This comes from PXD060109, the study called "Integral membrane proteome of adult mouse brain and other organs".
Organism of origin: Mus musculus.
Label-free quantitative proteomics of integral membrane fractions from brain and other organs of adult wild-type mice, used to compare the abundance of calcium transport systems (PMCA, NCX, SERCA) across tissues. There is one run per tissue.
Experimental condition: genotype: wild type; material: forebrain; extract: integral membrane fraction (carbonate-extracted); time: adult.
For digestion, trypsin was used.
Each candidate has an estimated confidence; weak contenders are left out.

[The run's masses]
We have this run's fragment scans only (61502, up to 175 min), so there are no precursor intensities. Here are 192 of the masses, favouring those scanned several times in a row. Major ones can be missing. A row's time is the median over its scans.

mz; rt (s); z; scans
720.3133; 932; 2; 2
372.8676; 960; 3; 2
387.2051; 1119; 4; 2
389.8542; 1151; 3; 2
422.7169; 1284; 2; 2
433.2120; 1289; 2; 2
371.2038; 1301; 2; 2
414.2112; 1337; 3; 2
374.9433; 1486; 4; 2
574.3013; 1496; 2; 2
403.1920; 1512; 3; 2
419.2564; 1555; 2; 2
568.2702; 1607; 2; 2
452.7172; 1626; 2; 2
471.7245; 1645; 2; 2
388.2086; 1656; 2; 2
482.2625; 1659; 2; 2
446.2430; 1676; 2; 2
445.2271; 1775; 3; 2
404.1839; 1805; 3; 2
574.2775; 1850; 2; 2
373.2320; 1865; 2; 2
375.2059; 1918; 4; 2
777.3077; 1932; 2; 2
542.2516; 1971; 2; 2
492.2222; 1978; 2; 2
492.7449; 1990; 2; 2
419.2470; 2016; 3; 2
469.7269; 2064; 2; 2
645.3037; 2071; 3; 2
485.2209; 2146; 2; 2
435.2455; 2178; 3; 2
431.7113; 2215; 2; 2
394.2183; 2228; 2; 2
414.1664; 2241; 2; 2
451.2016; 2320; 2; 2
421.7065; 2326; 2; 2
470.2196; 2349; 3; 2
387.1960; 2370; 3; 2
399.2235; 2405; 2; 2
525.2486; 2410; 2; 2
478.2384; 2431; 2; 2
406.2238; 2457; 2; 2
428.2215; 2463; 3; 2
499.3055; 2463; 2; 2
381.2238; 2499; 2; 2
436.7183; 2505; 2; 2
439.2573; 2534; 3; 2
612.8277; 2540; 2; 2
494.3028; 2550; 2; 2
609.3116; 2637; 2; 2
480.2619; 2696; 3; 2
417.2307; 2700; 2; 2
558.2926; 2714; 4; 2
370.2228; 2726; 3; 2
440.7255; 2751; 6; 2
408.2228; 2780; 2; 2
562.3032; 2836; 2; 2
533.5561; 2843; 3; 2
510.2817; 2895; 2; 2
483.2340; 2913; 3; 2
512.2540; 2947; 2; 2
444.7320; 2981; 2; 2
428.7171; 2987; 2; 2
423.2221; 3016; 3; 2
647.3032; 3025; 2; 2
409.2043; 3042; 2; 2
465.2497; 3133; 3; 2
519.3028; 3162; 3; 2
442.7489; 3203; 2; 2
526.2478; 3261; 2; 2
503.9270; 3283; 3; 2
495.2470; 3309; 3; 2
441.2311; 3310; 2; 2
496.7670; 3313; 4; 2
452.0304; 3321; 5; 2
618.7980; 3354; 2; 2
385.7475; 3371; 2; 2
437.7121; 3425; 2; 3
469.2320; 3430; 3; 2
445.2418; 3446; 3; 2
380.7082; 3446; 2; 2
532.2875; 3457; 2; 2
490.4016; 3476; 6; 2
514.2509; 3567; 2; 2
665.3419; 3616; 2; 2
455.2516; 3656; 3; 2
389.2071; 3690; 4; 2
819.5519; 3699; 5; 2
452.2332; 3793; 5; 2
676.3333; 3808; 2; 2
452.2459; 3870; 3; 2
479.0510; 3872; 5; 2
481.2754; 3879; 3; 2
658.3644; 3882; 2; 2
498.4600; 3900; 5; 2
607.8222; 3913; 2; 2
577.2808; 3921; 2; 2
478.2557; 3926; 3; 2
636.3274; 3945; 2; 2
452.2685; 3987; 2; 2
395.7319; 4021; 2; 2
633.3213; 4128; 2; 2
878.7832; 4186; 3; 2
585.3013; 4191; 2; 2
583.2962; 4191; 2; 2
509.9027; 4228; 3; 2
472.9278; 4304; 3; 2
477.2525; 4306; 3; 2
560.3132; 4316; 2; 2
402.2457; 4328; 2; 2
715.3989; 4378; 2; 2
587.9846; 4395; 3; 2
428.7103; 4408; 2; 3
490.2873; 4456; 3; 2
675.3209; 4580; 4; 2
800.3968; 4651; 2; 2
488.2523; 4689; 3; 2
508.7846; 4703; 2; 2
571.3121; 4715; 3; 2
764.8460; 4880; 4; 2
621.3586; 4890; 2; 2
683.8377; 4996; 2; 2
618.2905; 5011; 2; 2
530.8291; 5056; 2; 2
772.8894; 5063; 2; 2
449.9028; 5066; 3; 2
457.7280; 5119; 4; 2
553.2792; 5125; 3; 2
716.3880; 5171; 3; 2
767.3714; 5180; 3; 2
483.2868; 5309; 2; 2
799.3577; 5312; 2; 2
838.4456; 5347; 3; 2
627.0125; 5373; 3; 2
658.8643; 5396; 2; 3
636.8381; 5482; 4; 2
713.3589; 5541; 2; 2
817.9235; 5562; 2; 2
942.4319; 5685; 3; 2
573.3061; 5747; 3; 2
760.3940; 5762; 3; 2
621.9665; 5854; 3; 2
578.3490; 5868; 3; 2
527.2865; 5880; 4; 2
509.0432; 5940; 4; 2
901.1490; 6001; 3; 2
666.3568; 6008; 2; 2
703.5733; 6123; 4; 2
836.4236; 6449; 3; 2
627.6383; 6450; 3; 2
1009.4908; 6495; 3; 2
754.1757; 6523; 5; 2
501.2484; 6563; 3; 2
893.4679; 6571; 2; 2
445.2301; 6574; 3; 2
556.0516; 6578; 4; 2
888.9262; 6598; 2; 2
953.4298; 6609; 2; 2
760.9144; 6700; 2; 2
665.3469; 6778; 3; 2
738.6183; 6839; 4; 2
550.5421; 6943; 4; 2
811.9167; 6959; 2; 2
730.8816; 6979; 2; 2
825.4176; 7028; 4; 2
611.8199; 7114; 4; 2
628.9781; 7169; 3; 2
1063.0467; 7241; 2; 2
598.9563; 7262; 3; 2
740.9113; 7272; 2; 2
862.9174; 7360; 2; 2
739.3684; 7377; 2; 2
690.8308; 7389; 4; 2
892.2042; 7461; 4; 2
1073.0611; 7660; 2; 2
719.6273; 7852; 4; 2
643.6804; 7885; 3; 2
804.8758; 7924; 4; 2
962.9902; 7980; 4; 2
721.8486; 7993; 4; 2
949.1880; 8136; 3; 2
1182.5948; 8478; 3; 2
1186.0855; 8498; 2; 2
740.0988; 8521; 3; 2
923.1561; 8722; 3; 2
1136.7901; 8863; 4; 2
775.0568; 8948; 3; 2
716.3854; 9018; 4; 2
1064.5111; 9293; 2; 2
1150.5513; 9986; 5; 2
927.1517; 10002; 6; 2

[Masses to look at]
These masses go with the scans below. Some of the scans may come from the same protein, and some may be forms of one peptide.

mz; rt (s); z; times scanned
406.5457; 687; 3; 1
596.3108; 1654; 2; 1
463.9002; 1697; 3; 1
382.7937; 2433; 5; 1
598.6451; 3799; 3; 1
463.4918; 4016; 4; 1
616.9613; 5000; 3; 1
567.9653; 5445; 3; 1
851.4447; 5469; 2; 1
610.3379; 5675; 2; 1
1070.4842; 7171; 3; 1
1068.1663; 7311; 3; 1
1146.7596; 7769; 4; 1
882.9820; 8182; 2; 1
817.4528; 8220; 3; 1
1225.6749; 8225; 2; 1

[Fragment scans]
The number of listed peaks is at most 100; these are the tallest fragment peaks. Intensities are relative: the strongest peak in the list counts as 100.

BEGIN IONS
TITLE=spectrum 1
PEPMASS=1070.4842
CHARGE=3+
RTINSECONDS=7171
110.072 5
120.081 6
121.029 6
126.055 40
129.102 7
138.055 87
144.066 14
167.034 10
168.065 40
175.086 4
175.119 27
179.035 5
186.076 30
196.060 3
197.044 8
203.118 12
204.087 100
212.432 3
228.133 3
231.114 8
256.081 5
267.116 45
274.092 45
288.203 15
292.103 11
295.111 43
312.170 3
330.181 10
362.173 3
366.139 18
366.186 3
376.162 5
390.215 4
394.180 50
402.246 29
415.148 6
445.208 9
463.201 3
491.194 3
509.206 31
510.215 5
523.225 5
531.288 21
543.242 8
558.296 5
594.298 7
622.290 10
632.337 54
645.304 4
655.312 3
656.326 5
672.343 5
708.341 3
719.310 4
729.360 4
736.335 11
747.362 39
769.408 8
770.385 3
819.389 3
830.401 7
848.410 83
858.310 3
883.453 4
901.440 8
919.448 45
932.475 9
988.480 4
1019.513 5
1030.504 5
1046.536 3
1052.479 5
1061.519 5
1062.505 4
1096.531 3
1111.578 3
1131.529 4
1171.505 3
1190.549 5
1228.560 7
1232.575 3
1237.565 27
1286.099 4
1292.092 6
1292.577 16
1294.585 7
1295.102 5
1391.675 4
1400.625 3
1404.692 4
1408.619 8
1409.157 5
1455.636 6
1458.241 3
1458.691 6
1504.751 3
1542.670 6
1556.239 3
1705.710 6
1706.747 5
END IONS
Peptide call: M[+15.9949]FVDLNPDSDKIIYSHFTC[+47.9847]ATDTENIR
Confidence in the match: fairly confident, 85%
Alternatives: something else, doubtful, 15%
Protein: Guanine nucleotide-binding protein G(q) subunit alpha (Gnaq, P21279) (or a close relative)
Peak identities: imm H at 110.072; imm F at 120.081; y1 at 175.119; LN internal at 228.133; b2-CH4SO at 231.114; a2 at 267.116; y2 at 288.203; b2 at 295.111; b3-CH4SO at 330.181; FVD internal at 362.173; a3 at 366.186; b3 at 394.180; y3 at 402.246; PDSD internal at 415.148; b4-CH4SO at 445.208; b4-H2O at 491.194; b4 at 509.206; y4 at 531.288; PDSDK internal at 543.242; b5-CH4SO at 558.296; a5 at 594.298; b5 at 622.290; y5 at 632.337; PDSDKI internal at 656.326; a6 at 708.341; b6-NH3 at 719.310; y6-H2O at 729.360; b6 at 736.335; y6 at 747.362; y7-H2O at 830.401; y7 at 848.410; y8-H2O at 901.440; y8 at 919.448; y19++ at 1131.529; y21-H2O++ at 1228.560; y21++ at 1237.565; y22++ at 1294.585; b13 at 1504.751; y14 at 1705.710

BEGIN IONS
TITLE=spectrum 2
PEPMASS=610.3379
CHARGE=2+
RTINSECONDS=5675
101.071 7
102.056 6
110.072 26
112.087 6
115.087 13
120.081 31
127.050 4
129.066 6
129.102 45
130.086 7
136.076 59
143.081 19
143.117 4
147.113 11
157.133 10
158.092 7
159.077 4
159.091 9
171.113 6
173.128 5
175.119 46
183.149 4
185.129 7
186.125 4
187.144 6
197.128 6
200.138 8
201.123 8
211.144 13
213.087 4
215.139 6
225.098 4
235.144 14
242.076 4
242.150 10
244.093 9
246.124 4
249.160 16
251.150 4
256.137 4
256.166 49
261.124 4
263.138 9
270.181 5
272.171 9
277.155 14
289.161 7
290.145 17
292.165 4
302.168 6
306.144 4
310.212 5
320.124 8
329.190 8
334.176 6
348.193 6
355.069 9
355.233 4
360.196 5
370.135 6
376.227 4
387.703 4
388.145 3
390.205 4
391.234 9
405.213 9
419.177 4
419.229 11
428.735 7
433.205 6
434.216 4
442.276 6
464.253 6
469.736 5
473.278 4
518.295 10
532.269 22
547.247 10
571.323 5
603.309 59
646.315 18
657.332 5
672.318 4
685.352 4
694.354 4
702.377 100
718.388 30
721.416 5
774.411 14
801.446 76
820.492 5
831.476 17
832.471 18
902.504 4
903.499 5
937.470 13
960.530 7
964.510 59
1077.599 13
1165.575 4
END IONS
Peptide call: AALYVVAIEDR
Confidence in the match: confident, 99%
Alternatives: nothing close
Protein: Protein arginine N-methyltransferase 8 (Prmt8, Q6PAK3)
Peak identities: imm E at 102.056; imm R-NH3 at 112.087; a2 at 115.087; imm Y at 136.076; b2 at 143.081; VA-CO internal at 143.117; AL-CO internal at 157.133; y1-NH3 at 158.092; VA internal at 171.113; y1 at 175.119; AL internal at 185.129; YV-CO internal at 235.144; LY-CO internal at 249.160; b3 at 256.166; YV internal at 263.138; VVA internal at 270.181; LY internal at 277.155; y2 at 290.145; ALY internal at 348.193; a4 at 391.234; b4 at 419.229; b5 at 518.295; y4 at 532.269; y5 at 603.309; y6-NH3 at 685.352; y6 at 702.377; y7 at 801.446; y8 at 964.510; y9 at 1077.599

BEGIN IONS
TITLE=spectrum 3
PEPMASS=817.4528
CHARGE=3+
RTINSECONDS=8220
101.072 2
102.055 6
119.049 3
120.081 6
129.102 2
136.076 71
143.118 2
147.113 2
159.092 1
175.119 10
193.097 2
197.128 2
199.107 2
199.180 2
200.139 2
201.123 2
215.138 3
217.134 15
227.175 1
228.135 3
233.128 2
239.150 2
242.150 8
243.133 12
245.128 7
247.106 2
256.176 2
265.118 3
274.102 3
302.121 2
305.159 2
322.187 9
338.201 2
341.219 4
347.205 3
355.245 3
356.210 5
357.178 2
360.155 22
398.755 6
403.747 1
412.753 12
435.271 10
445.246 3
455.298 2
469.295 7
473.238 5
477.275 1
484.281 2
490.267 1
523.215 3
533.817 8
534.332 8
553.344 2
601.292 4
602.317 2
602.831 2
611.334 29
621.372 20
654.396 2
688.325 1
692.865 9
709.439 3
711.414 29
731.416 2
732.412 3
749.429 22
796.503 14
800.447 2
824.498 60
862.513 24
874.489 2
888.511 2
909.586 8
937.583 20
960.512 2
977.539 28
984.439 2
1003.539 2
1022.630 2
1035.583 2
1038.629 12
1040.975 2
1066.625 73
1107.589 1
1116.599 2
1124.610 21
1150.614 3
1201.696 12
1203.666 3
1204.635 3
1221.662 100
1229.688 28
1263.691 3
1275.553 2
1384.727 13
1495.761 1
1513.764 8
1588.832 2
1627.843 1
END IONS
Peptide call: VRVPTTGIIEYPFDLQSVIFR
Confidence in the match: confident, 99%
Alternatives: nothing close
Protein: Guanine nucleotide-binding protein G(q) subunit alpha (Gnaq, P21279)
Peak identities: imm Q at 101.072; imm E at 102.055; b2-NH3++ at 120.081; imm Y at 136.076; y1 at 175.119; VP internal at 197.128; PT internal at 199.107; II-CO internal at 199.180; IE-CO internal at 215.138; PF-CO internal at 217.134; II internal at 227.175; b2-NH3 at 239.150; LQ internal at 242.150; IE internal at 243.133; PF internal at 245.128; b2 at 256.176; y2-NH3 at 305.159; y2 at 322.187; b7-H2O++ at 347.205; b3 at 355.245; b7++ at 356.210; DLQ internal at 357.178; PFD internal at 360.155; b8-H2O++ at 403.747; b8++ at 412.753; y3 at 435.271; b9++ at 469.295; PFDL internal at 473.238; YPFD internal at 523.215; b10++ at 533.817; b5 at 553.344; y10++ at 611.334; y5 at 621.372; b6 at 654.396; PFDLQS internal at 688.325; y11++ at 692.865; b7 at 711.414; y6-H2O at 731.416; y6 at 749.429; a8 at 796.503; b8 at 824.498; y7 at 862.513; a9 at 909.586; b9 at 937.583; y8-NH3 at 960.512; y8 at 977.539; a10 at 1038.629; b10 at 1066.625; y9-NH3 at 1107.589; y9 at 1124.610; a11 at 1201.696; y10-NH3 at 1204.635; y10 at 1221.662; b11 at 1229.688; y11 at 1384.727; y12-H2O at 1495.761; y12 at 1513.764; b14 at 1588.832

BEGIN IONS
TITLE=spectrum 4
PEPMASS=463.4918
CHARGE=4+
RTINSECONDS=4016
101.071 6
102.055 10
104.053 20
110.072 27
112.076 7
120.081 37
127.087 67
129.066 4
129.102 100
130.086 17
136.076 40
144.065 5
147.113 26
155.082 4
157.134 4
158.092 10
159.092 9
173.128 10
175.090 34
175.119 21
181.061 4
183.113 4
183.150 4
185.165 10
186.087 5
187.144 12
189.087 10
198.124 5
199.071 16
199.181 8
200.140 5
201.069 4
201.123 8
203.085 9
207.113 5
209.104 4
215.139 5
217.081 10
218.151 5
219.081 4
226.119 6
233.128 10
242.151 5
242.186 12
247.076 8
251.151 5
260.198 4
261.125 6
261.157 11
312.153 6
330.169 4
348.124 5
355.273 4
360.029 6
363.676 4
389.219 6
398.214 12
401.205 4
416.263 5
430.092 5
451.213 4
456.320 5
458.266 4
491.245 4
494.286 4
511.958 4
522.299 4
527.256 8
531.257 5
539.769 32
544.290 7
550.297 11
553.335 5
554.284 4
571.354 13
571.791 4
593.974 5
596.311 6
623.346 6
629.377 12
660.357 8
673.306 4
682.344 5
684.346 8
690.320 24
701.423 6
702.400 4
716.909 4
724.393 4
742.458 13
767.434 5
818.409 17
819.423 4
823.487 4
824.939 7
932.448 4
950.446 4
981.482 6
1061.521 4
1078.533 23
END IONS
Peptide call: AMDTLKIPYKYEHNK
Confidence in the match: confident, 99%
Alternatives: nothing close
Protein: Guanine nucleotide-binding protein G(q) subunit alpha (Gnaq, P21279)
Peak identities: imm E at 102.055; imm M at 104.053; imm H at 110.072; y1-H2O at 129.102; y1-NH3 at 130.086; imm Y at 136.076; y1 at 147.113; a2 at 175.090; b2 at 203.085; y2 at 261.157; MDT internal at 348.124; LKI internal at 355.273; PYK internal at 389.219; y3 at 398.214; TLKI internal at 456.320; y7++ at 491.245; y12+++ at 511.958; y4 at 527.256; y8-NH3++ at 531.257; y8++ at 539.769; y13+++ at 550.297; y14+++ at 593.974; y9++ at 596.311; y10++ at 660.357; y5 at 690.320; y11++ at 716.909; y12++ at 767.434; y6 at 818.409; y13++ at 824.939; y7 at 981.482; y8 at 1078.533

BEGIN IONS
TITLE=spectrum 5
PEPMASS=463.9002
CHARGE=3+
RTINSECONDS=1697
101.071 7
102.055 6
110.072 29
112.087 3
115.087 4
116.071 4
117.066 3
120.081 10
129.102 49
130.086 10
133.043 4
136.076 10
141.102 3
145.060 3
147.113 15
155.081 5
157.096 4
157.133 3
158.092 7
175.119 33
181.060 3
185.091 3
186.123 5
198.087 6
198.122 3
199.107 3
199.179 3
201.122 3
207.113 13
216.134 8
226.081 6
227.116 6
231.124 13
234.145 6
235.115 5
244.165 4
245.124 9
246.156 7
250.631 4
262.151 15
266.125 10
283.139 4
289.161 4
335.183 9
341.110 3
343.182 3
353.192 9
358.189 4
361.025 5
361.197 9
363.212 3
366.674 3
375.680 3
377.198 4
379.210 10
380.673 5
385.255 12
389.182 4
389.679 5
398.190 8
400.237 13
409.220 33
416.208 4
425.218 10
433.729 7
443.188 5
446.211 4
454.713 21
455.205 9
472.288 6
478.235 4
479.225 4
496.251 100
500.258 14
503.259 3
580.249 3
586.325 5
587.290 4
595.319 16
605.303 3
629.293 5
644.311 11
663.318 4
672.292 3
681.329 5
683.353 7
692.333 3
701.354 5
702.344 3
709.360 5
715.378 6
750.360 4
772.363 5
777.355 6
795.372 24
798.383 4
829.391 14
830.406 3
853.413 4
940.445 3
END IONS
Peptide call: SKHPSGSNVSFSR
Confidence in the match: fairly confident, 95%
Alternatives: nothing close
Protein: Transmembrane protein 94 (Tmem94, Q7TSH8)
Peak identities: imm H at 110.072; imm R-NH3 at 112.087; SG-CO internal at 117.066; imm F at 120.081; SG internal at 145.060; PS-CO internal at 157.096; y1-NH3 at 158.092; y1 at 175.119; PS internal at 185.091; b2-H2O at 198.122; b2-NH3 at 199.107; b2 at 216.134; y2-NH3 at 245.124; y2 at 262.151; y5-H2O++ at 289.161; b3-H2O at 335.183; b3 at 353.192; KHP internal at 363.212; b8-H2O++ at 389.182; b8-NH3++ at 389.679; b8++ at 398.190; y3 at 409.220; PSGSN internal at 443.188; y4-H2O at 478.235; y4-NH3 at 479.225; y4 at 496.251; y5 at 595.319; b7-H2O at 663.318; b7 at 681.329; y6-NH3 at 692.333; y6 at 709.360; b8-H2O at 777.355; b8 at 795.372; y8 at 853.413; y9 at 940.445

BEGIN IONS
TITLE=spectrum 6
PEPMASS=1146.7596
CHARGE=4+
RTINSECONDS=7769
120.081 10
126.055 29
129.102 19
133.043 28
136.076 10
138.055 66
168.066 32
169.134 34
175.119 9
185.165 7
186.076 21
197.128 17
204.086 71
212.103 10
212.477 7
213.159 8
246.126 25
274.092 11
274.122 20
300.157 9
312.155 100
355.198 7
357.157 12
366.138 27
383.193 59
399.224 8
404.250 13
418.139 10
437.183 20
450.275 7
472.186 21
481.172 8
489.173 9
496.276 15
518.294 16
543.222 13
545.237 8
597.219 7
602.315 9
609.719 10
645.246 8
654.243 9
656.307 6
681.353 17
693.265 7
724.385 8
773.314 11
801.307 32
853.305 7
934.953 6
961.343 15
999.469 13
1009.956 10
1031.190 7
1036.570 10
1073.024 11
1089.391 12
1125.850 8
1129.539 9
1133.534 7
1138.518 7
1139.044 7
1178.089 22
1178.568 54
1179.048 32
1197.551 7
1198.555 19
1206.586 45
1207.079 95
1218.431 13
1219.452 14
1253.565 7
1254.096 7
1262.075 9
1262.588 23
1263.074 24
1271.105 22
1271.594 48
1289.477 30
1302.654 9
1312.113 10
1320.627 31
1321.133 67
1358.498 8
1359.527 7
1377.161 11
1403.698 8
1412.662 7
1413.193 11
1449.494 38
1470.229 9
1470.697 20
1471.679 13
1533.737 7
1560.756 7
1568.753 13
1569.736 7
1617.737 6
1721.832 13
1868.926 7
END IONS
Peptide call: C[+57.0215]IYC[+57.0215]GFC[+57.0215]QEAC[+57.0215]PVDAIVEGPNFEFSTETHEELLYNKEK
Confidence in the match: confident, 99%
Alternatives: nothing close
Protein: NADH dehydrogenase [ubiquinone] iron-sulfur protein 8, mitochondrial (Ndufs8, Q8K3J1)
Peak identities: imm F at 120.081; y1-H2O at 129.102; a1 at 133.043; imm Y at 136.076; a2 at 246.126; b2 at 274.122; DAI internal at 300.157; PVD internal at 312.155; C[+57.0215]PV internal at 357.157; PVDA internal at 383.193; VDAI internal at 399.224; y3 at 404.250; C[+57.0215]QE internal at 418.139; b3 at 437.183; C[+57.0215]PVD internal at 472.186; C[+57.0215]QEA internal at 489.173; PVDAI internal at 496.276; y4 at 518.294; b4 at 597.219; b5 at 654.243; y5 at 681.353; a6 at 773.314; b6 at 801.307; b7 at 961.343; y8 at 1036.570; b8 at 1089.391; y18++ at 1129.539; y20-H2O++ at 1197.551; y20++ at 1206.586; y20++ isotope at 1207.079; b9 at 1218.431; y21-H2O++ at 1262.075; y21-NH3++ at 1262.588; y21++ at 1271.105; b10 at 1289.477; y10 at 1302.654; y22-NH3++ at 1312.113; y22++ at 1320.627; y22++ isotope at 1321.133; y23++ at 1377.161; y11 at 1403.698; y24++ at 1412.662; b11 at 1449.494; y25++ at 1470.229

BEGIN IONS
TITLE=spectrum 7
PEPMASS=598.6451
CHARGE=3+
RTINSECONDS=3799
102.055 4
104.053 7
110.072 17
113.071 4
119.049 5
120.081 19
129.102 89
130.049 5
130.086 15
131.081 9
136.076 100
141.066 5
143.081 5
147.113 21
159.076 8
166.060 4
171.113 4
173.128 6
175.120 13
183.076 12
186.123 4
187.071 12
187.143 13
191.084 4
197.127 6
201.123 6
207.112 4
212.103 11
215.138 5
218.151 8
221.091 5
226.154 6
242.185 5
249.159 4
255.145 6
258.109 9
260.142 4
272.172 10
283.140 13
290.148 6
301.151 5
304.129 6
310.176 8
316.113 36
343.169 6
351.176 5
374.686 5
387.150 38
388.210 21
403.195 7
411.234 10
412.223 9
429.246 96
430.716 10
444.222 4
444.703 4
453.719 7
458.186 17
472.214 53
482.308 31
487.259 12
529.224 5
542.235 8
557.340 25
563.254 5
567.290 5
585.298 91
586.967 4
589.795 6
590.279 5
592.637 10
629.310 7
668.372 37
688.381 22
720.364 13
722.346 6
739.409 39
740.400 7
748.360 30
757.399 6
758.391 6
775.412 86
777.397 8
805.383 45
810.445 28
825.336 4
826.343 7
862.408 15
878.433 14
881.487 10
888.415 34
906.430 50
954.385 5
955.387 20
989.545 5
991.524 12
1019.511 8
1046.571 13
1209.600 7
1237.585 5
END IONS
Peptide call: RGEEIYGTISMKPNAK
Confidence in the match: confident, 99%
Alternatives: nothing close
Protein: Protein arginine N-methyltransferase 8 (Prmt8, Q6PAK3)
Peak identities: imm E at 102.055; imm M at 104.053; y1-H2O at 129.102; y1-NH3 at 130.086; GT-CO internal at 131.081; imm Y at 136.076; GT-H2O internal at 141.066; y1 at 147.113; GT internal at 159.076; GE internal at 187.071; TI-CO internal at 187.143; TI-H2O internal at 197.127; y2-NH3 at 201.123; PN internal at 212.103; TI internal at 215.138; y2 at 218.151; YG internal at 221.091; KP internal at 226.154; MK internal at 260.142; PNA internal at 283.140; GEE internal at 316.113; b3 at 343.169; b6++ at 374.686; y7++ at 388.210; b7++ at 403.195; y4-H2O at 411.234; y4-NH3 at 412.223; y4 at 429.246; a4 at 444.222; b8++ at 453.719; b4 at 472.214; y5 at 557.340; b5-H2O at 567.290; b5 at 585.298; parent-H2O+++ at 592.637; y6 at 688.381; a6 at 720.364; b6 at 748.360; y7-H2O at 757.399; y7-NH3 at 758.391; y7 at 775.412; b7 at 805.383; a8 at 878.433; b8-H2O at 888.415; b8 at 906.430; y9 at 989.545; a9 at 991.524; b9 at 1019.511; y10 at 1046.571; a11 at 1209.600; b11 at 1237.585

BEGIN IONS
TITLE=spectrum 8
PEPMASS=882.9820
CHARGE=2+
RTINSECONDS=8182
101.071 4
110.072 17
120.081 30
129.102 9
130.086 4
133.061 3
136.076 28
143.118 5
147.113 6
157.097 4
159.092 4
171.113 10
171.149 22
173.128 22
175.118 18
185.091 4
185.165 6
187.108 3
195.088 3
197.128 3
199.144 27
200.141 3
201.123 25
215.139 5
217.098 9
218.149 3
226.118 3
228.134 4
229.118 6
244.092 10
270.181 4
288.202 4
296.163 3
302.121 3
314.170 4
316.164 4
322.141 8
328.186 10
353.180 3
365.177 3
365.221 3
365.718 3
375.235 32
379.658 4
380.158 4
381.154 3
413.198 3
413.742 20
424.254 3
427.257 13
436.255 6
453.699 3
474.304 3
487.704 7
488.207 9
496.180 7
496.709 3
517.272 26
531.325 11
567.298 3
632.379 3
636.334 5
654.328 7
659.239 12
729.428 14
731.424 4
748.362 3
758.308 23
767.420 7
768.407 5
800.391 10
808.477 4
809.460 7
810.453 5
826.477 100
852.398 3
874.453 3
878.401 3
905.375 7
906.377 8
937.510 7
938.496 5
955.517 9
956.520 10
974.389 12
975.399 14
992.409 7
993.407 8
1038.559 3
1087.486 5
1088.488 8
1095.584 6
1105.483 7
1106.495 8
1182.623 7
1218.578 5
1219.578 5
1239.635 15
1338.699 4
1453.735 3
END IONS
Peptide call: VVLDVGSGTGILSMFAAK
Confidence in the match: confident, 99%
Alternatives: nothing close
Protein: Protein arginine N-methyltransferase 8 (Prmt8, Q6PAK3)
Peak identities: imm F at 120.081; y1-H2O at 129.102; y1-NH3 at 130.086; y1 at 147.113; a2 at 171.149; b2 at 199.144; y2-H2O at 200.141; y2-NH3 at 201.123; y2 at 218.149; VLD internal at 328.186; b4 at 427.257; y4 at 436.255; y5 at 567.298; y6 at 654.328; y7 at 767.420; parent-NH3++ at 874.453; y9 at 937.510; y10 at 1038.559; y11 at 1095.584; y12 at 1182.623; y13 at 1239.635; y14 at 1338.699; y15 at 1453.735

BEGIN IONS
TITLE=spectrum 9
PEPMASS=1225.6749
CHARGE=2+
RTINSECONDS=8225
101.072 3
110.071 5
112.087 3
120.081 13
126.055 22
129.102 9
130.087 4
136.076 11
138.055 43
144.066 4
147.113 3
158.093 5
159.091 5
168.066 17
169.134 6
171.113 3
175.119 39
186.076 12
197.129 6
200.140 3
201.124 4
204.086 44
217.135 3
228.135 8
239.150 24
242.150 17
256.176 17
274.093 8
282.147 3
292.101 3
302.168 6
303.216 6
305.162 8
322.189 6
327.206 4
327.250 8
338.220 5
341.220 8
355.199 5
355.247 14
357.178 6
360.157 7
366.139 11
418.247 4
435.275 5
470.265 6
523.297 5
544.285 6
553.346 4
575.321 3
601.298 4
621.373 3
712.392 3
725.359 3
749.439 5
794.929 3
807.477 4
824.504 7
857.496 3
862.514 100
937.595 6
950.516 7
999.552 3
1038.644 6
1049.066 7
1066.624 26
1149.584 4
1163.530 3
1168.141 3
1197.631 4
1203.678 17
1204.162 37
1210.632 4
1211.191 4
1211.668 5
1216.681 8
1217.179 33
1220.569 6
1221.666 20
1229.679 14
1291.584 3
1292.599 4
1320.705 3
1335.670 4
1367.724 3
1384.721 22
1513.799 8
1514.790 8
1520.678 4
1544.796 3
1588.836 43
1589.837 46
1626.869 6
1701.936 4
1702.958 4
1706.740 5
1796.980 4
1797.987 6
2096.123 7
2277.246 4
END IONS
The same neutral mass as scan 3, at another charge and at about the same time. Recurring here: scan 3's y1, y2, y3, y5, y6, y7, y10 and y11.
Peptide call: VRVPTTGIIEYPFDLQSVIFR
Confidence in the match: confident, 99%
Alternatives: nothing close
Protein: Guanine nucleotide-binding protein G(q) subunit alpha (Gnaq, P21279)
Peak identities: imm Q at 101.072; imm R-NH3 at 112.087; imm F at 120.081; imm Y at 136.076; y1-NH3 at 158.093; VP-CO internal at 169.134; GI internal at 171.113; y1 at 175.119; VP internal at 197.129; b2-NH3 at 239.150; LQ internal at 242.150; b2 at 256.176; y2-NH3 at 305.162; y2 at 322.189; a3 at 327.250; b3-NH3 at 338.220; b3 at 355.247; DLQ internal at 357.178; PFD internal at 360.157; y3-NH3 at 418.247; y3 at 435.275; PTTGI internal at 470.265; b5 at 553.346; PFDLQ internal at 601.298; y5 at 621.373; y6 at 749.439; b14++ at 794.929; b8-NH3 at 807.477; b8 at 824.504; y7 at 862.514; b9 at 937.595; b18-H2O++ at 999.552; b10 at 1066.624; b11-H2O at 1211.668; parent-H2O++ at 1216.681; parent-NH3++ at 1217.179; y10 at 1221.666; b11 at 1229.679; y11-NH3 at 1367.724; y11 at 1384.721; y12 at 1513.799; y12 isotope at 1514.790; b14 at 1588.836; b14 isotope at 1589.837; y13 at 1626.869; b15 at 1701.936; y15 at 1796.980; y15 isotope at 1797.987; y18 at 2096.123

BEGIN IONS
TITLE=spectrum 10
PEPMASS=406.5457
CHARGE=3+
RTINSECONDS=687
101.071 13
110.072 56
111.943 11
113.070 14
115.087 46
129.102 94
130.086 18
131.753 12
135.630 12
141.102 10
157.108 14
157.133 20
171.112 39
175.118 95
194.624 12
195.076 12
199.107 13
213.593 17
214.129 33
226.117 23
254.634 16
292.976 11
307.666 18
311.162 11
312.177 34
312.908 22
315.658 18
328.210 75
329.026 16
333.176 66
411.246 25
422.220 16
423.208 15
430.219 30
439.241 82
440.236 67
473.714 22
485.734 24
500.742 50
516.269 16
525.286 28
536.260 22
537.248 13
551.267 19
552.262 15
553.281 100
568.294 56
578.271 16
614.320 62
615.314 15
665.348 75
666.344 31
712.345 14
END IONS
Peptide call: RGPQNPQQHR
Confidence in the match: confident, 99%
Alternatives: nothing close
Protein: Transmembrane protein 94 (Tmem94, Q7TSH8)
Peak identities: imm Q at 101.071; imm H at 110.072; y1-H2O at 157.108; y1 at 175.118; b2 at 214.129; PQ internal at 226.117; y2 at 312.177; y5++ at 333.176; a4 at 411.246; y3-NH3 at 423.208; b4 at 439.241; y3 at 440.236; a5 at 525.286; b5-NH3 at 536.260; y4-NH3 at 551.267; b5 at 553.281; y4 at 568.294; y5 at 665.348

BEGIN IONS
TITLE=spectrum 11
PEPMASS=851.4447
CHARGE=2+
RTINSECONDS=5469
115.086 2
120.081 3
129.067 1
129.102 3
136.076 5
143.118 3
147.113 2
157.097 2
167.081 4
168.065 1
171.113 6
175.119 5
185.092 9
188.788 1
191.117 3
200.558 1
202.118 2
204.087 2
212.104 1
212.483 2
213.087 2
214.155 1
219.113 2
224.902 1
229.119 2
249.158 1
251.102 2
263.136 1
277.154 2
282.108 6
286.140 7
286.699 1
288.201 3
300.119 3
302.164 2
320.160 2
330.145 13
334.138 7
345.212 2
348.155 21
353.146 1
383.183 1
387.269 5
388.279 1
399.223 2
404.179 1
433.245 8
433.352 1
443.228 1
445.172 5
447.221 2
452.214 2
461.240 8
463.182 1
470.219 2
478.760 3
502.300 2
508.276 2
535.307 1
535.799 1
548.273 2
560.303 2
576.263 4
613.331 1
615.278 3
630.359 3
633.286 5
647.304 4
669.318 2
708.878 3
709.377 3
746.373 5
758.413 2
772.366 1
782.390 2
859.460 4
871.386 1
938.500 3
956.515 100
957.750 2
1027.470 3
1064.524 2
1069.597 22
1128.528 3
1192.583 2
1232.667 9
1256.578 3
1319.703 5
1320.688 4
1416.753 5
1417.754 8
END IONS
Peptide call: VADPSYLPTQQDVLR
Confidence in the match: confident, 99%
Alternatives: nothing close
Protein: Guanine nucleotide-binding protein G(q) subunit alpha (Gnaq, P21279)
Peak identities: imm Y at 136.076; a2 at 143.118; PS-CO internal at 157.097; PS-H2O internal at 167.081; b2 at 171.113; y1 at 175.119; PS internal at 185.092; DP internal at 213.087; YL-CO internal at 249.158; SY internal at 251.102; YL internal at 277.154; DPS-H2O internal at 282.108; b3 at 286.140; y2 at 288.201; DPS internal at 300.119; PSY-H2O internal at 330.145; PSY internal at 348.155; y3 at 387.269; b5-H2O at 452.214; PSYL internal at 461.240; DPSY internal at 463.182; b5 at 470.219; y8++ at 478.760; y4 at 502.300; y9++ at 535.307; y5-NH3 at 613.331; b6-H2O at 615.278; y5 at 630.359; b6 at 633.286; PTQQDV internal at 669.318; y12++ at 708.878; y12++ isotope at 709.377; b7 at 746.373; y6 at 758.413; y7 at 859.460; y8-H2O at 938.500; y8 at 956.515; y9 at 1069.597; y10 at 1232.667; y11 at 1319.703; y12 at 1416.753; y12 isotope at 1417.754

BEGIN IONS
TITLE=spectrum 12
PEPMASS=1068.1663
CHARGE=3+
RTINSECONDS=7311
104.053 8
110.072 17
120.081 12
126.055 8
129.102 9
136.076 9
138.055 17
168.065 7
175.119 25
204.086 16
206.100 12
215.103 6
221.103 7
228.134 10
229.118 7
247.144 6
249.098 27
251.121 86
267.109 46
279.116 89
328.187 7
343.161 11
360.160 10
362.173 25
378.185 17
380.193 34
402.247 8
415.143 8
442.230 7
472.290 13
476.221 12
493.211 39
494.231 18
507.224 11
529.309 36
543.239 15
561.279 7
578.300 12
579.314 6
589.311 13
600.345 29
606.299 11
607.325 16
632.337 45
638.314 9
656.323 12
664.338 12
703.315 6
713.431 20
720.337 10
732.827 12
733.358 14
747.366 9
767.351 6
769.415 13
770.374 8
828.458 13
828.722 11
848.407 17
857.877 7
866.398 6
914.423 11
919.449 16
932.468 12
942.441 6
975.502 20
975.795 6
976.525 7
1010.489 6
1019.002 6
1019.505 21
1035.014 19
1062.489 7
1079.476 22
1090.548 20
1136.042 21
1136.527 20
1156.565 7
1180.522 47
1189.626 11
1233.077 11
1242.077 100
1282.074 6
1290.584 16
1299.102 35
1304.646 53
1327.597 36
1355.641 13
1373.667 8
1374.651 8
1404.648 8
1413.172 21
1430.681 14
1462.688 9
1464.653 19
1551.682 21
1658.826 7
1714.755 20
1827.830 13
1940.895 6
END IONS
Against scan 1, this peptide measures about 6.95 Da lighter. Shared peaks include scan 1's y1, y3, y5, y6, y7 and y8.
Peptide call: MFVDLNPDSDKIIYSHFTC[+57.0215]ATDTENIR
Confidence in the match: confident, 99%
Alternatives: nothing close
Protein: Guanine nucleotide-binding protein G(q) subunit alpha (Gnaq, P21279) (or a close relative)
Peak identities: imm M at 104.053; imm H at 110.072; imm F at 120.081; imm Y at 136.076; y1 at 175.119; VD internal at 215.103; LN internal at 228.134; DL internal at 229.118; FV internal at 247.144; a2 at 251.121; b2 at 279.116; VDL internal at 328.187; DLN internal at 343.161; FVD internal at 362.173; b3 at 378.185; y3 at 402.247; PDSD internal at 415.143; VDLN internal at 442.230; b4 at 493.211; PDSDK internal at 543.239; a5 at 578.300; b5 at 606.299; y5 at 632.337; PDSDKI internal at 656.323; b6-NH3 at 703.315; b6 at 720.337; y12++ at 732.827; y6 at 747.366; y13-H2O++ at 767.351; y7 at 848.407; y14++ at 857.877; y15++ at 914.423; y8 at 919.449; y24+++ at 942.441; y17++ at 1035.014; y9 at 1079.476; y19++ at 1136.042; y10 at 1180.522; y21-H2O++ at 1233.077; y21++ at 1242.077; y22-NH3++ at 1290.584; y22++ at 1299.102; y11 at 1327.597; y23++ at 1355.641; y24-NH3++ at 1404.648; y24++ at 1413.172; y25++ at 1462.688; y12 at 1464.653; y13 at 1551.682; y14 at 1714.755; y15 at 1827.830; y16 at 1940.895

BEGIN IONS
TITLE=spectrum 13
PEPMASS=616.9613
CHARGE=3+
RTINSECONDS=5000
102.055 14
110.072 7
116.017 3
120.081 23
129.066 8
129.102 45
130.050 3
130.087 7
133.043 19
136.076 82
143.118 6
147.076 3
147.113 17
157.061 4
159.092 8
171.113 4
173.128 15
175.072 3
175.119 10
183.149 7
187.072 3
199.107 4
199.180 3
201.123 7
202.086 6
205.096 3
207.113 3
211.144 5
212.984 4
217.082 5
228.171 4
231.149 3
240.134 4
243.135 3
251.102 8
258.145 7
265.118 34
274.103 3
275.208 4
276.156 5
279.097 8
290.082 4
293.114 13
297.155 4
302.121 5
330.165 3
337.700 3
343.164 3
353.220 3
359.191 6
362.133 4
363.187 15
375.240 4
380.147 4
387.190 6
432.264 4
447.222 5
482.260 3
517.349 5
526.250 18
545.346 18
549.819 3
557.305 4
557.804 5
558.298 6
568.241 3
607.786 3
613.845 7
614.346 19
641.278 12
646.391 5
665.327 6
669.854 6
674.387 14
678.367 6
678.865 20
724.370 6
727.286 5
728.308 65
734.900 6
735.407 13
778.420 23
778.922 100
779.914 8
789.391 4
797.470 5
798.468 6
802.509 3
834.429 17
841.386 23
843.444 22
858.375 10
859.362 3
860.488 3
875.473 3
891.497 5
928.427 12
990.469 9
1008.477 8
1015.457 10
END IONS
Peptide call: KVFGIEC[+57.0215]SSISDYSEK
Confidence in the match: confident, 99%
Alternatives: nothing close
Protein: Protein arginine N-methyltransferase 8 (Prmt8, Q6PAK3)
Peak identities: imm E at 102.055; imm F at 120.081; y1-H2O at 129.102; y1-NH3 at 130.087; imm C(cam) at 133.043; imm Y at 136.076; y1 at 147.113; b2-NH3 at 211.144; b2 at 228.171; y2-H2O at 258.145; y2 at 276.156; b6++ at 337.700; YSE-H2O internal at 362.133; y3 at 363.187; b3 at 375.240; YSE internal at 380.147; b4 at 432.264; FGIE internal at 447.222; a5 at 517.349; y4 at 526.250; b5 at 545.346; y5 at 641.278; a6 at 646.391; b6 at 674.387; y6 at 728.308; y7 at 841.386; y8 at 928.427; b9-H2O at 990.469; b9 at 1008.477; y9 at 1015.457

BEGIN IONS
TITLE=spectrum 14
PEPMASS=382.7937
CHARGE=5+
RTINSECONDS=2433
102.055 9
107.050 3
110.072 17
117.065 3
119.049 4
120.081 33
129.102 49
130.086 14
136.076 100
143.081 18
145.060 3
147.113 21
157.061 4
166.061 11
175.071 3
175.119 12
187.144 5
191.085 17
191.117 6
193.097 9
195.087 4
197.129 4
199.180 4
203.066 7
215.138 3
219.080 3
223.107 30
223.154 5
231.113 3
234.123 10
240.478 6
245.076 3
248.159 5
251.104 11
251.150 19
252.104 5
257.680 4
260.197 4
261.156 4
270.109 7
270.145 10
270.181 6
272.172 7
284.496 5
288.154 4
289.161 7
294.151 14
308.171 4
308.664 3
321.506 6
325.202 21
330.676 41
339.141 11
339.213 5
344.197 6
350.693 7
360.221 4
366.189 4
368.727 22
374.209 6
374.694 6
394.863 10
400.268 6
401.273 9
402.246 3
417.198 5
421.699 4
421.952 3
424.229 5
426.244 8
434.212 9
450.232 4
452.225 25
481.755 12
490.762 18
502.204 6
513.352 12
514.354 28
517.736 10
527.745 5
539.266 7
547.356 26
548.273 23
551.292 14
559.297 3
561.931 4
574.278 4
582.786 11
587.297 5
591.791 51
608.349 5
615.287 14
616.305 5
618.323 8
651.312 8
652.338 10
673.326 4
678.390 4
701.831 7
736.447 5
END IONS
Peptide call: IIHGSGYSDEDKRGFTK
Confidence in the match: confident, 98%
Alternatives: nothing close
Protein: Guanine nucleotide-binding protein G(q) subunit alpha (Gnaq, P21279)
Peak identities: imm E at 102.055; imm H at 110.072; imm F at 120.081; y1-H2O at 129.102; y1-NH3 at 130.086; imm Y at 136.076; y1 at 147.113; a2 at 199.180; y2 at 248.159; y7+++ at 284.496; IHG internal at 308.171; HGSG internal at 339.141; y6++ at 368.727; y10+++ at 394.863; y7++ at 426.244; y8-H2O++ at 481.755; y8++ at 490.762; y9-H2O++ at 539.266; y9++ at 548.273; y15+++ at 561.931; y10-H2O++ at 582.786; y10++ at 591.791; y5 at 608.349; y11++ at 673.326; y12++ at 701.831; y6 at 736.447

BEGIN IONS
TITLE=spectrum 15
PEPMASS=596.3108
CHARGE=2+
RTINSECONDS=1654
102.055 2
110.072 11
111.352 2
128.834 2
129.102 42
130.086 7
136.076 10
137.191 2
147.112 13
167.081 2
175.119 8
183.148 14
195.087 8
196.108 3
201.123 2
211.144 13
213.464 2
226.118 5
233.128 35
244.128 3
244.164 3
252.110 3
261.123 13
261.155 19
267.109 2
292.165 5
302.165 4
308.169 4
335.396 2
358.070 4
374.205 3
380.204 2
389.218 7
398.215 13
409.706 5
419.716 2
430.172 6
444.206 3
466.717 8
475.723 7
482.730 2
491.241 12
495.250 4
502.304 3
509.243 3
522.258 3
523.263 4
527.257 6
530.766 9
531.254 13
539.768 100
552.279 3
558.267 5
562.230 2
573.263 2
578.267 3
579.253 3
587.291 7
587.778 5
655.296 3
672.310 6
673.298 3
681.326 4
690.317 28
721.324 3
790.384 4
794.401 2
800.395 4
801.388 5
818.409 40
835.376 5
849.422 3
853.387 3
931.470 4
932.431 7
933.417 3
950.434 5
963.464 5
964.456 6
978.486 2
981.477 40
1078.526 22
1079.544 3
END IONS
Against scan 4, this peptide measures about 659.33 Da lighter. The peaks in common include that scan's y3, y4, y5, y6, y7, y7++, y8 and y8++.
Peptide call: IPYKYEHNK
Confidence in the match: confident, 99%
Alternatives: nothing close
Protein: Guanine nucleotide-binding protein G(q) subunit alpha (Gnaq, P21279)
Peak identities: imm E at 102.055; imm H at 110.072; y1-H2O at 129.102; y1-NH3 at 130.086; imm Y at 136.076; y1 at 147.112; a2 at 183.148; b2 at 211.144; PY-CO internal at 233.128; y2-NH3 at 244.128; HN internal at 252.110; PY internal at 261.123; y2 at 261.155; EH internal at 267.109; YK internal at 292.165; b3 at 374.205; y3-H2O at 380.204; PYK internal at 389.218; y3 at 398.215; y6++ at 409.706; YEH internal at 430.172; y7-NH3++ at 482.730; y7++ at 491.241; b4 at 502.304; y4-H2O at 509.243; b8++ at 523.263; y4 at 527.257; y8-H2O++ at 530.766; y8-NH3++ at 531.254; y8++ at 539.768; PYKY internal at 552.279; KYEH internal at 558.267; y5-H2O at 672.310; y5-NH3 at 673.298; PYKYE internal at 681.326; y5 at 690.317; b6 at 794.401; y6-H2O at 800.395; y6-NH3 at 801.388; y6 at 818.409; b7 at 931.470; y7-H2O at 963.464; y7-NH3 at 964.456; y7 at 981.477; y8 at 1078.526

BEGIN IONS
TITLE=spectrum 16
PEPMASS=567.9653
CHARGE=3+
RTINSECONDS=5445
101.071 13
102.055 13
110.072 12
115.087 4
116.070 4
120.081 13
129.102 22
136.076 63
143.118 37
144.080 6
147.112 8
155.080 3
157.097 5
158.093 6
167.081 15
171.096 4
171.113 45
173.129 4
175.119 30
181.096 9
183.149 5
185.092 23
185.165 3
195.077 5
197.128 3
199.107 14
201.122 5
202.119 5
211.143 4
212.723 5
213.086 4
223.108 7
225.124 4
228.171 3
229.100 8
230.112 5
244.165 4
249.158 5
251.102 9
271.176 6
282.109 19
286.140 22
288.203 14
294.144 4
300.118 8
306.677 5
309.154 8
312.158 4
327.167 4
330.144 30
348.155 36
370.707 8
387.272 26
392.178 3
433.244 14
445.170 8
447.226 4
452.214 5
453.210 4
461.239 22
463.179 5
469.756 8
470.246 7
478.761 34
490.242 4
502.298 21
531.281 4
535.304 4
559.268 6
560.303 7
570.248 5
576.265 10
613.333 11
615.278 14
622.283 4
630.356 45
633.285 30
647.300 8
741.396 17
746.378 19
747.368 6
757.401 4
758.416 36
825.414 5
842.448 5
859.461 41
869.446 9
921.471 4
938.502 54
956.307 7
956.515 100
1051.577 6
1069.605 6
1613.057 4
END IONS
The same neutral mass as scan 11, in a different charge state and at about the same time. Recurring here: that scan's y4, y5, y6, y7, y8, y8++, y9 and y9++.
Peptide call: VADPSYLPTQQDVLR
Confidence in the match: confident, 99%
Alternatives: nothing close
Protein: Guanine nucleotide-binding protein G(q) subunit alpha (Gnaq, P21279)
Peak identities: imm Q at 101.071; imm Y at 136.076; a2 at 143.118; PS-CO internal at 157.097; y1-NH3 at 158.093; PS-H2O internal at 167.081; b2 at 171.113; y1 at 175.119; PT-H2O internal at 181.096; LP-CO internal at 183.149; PS internal at 185.092; PT internal at 199.107; TQ-CO internal at 202.119; LP internal at 211.143; DP internal at 213.086; SY-CO internal at 223.108; TQ internal at 230.112; SY internal at 251.102; y2-NH3 at 271.176; DPS-H2O internal at 282.109; b3 at 286.140; y2 at 288.203; DPS internal at 300.118; y5-H2O++ at 306.677; PTQ-H2O internal at 309.154; PTQ internal at 327.167; PSY-H2O internal at 330.144; PSY internal at 348.155; y6-H2O++ at 370.707; y3 at 387.272; b5-H2O at 452.214; PSYL internal at 461.239; DPSY internal at 463.179; y8-H2O++ at 469.756; y8-NH3++ at 470.246; y8++ at 478.761; y4 at 502.298; y9++ at 535.304; PTQQD internal at 570.248; y5-NH3 at 613.333; b6-H2O at 615.278; y5 at 630.356; b6 at 633.285; y6-NH3 at 741.396; b7 at 746.378; y6 at 758.416; b8-H2O at 825.414; y7 at 859.461; y8-H2O at 938.502; y8 at 956.515; y9 at 1069.605

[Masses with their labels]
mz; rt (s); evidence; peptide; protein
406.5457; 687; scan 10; RGPQNPQQHR; Tmem94
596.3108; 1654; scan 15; IPYKYEHNK; Gnaq
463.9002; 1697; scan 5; SKHPSGSNVSFSR; Tmem94
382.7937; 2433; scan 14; IIHGSGYSDEDKRGFTK; Gnaq
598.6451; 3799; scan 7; RGEEIYGTISMKPNAK; Prmt8
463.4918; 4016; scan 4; AMDTLKIPYKYEHNK; Gnaq
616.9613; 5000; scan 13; KVFGIEC[+57.0215]SSISDYSEK; Prmt8
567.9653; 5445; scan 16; VADPSYLPTQQDVLR; Gnaq
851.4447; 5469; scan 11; VADPSYLPTQQDVLR; Gnaq
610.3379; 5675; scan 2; AALYVVAIEDR; Prmt8
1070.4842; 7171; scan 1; M[+15.9949]FVDLNPDSDKIIYSHFTC[+47.9847]ATDTENIR; Gnaq (or a close relative)
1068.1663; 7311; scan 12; MFVDLNPDSDKIIYSHFTC[+57.0215]ATDTENIR; Gnaq (or a close relative)
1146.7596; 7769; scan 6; C[+57.0215]IYC[+57.0215]GFC[+57.0215]QEAC[+57.0215]PVDAIVEGPNFEFSTETHEELLYNKEK; Ndufs8
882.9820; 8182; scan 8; VVLDVGSGTGILSMFAAK; Prmt8
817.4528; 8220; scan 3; VRVPTTGIIEYPFDLQSVIFR; Gnaq
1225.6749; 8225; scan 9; VRVPTTGIIEYPFDLQSVIFR; Gnaq

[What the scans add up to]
- Scans 1, 3, 4, 9, 11, 12, 14, 15 and 16: 6 peptides of Guanine nucleotide-binding protein G(q) subunit alpha (Gnaq, P21279). These scans cover residues 61-77, 93-107, 167-202 and 312-338 of its 359 residues. 1 of the peptides could also come from a close relative.
- Scans 2, 7, 8 and 13: 4 peptides of Protein arginine N-methyltransferase 8 (Prmt8, Q6PAK3). These scans cover residues 114-131, 136-151, 219-229 and 350-365 of its 394 residues.
- Scans 5 and 10: 2 peptides of Transmembrane protein 94 (Tmem94, Q7TSH8). These scans cover residues 232-241 and 513-525 of its 1360 residues.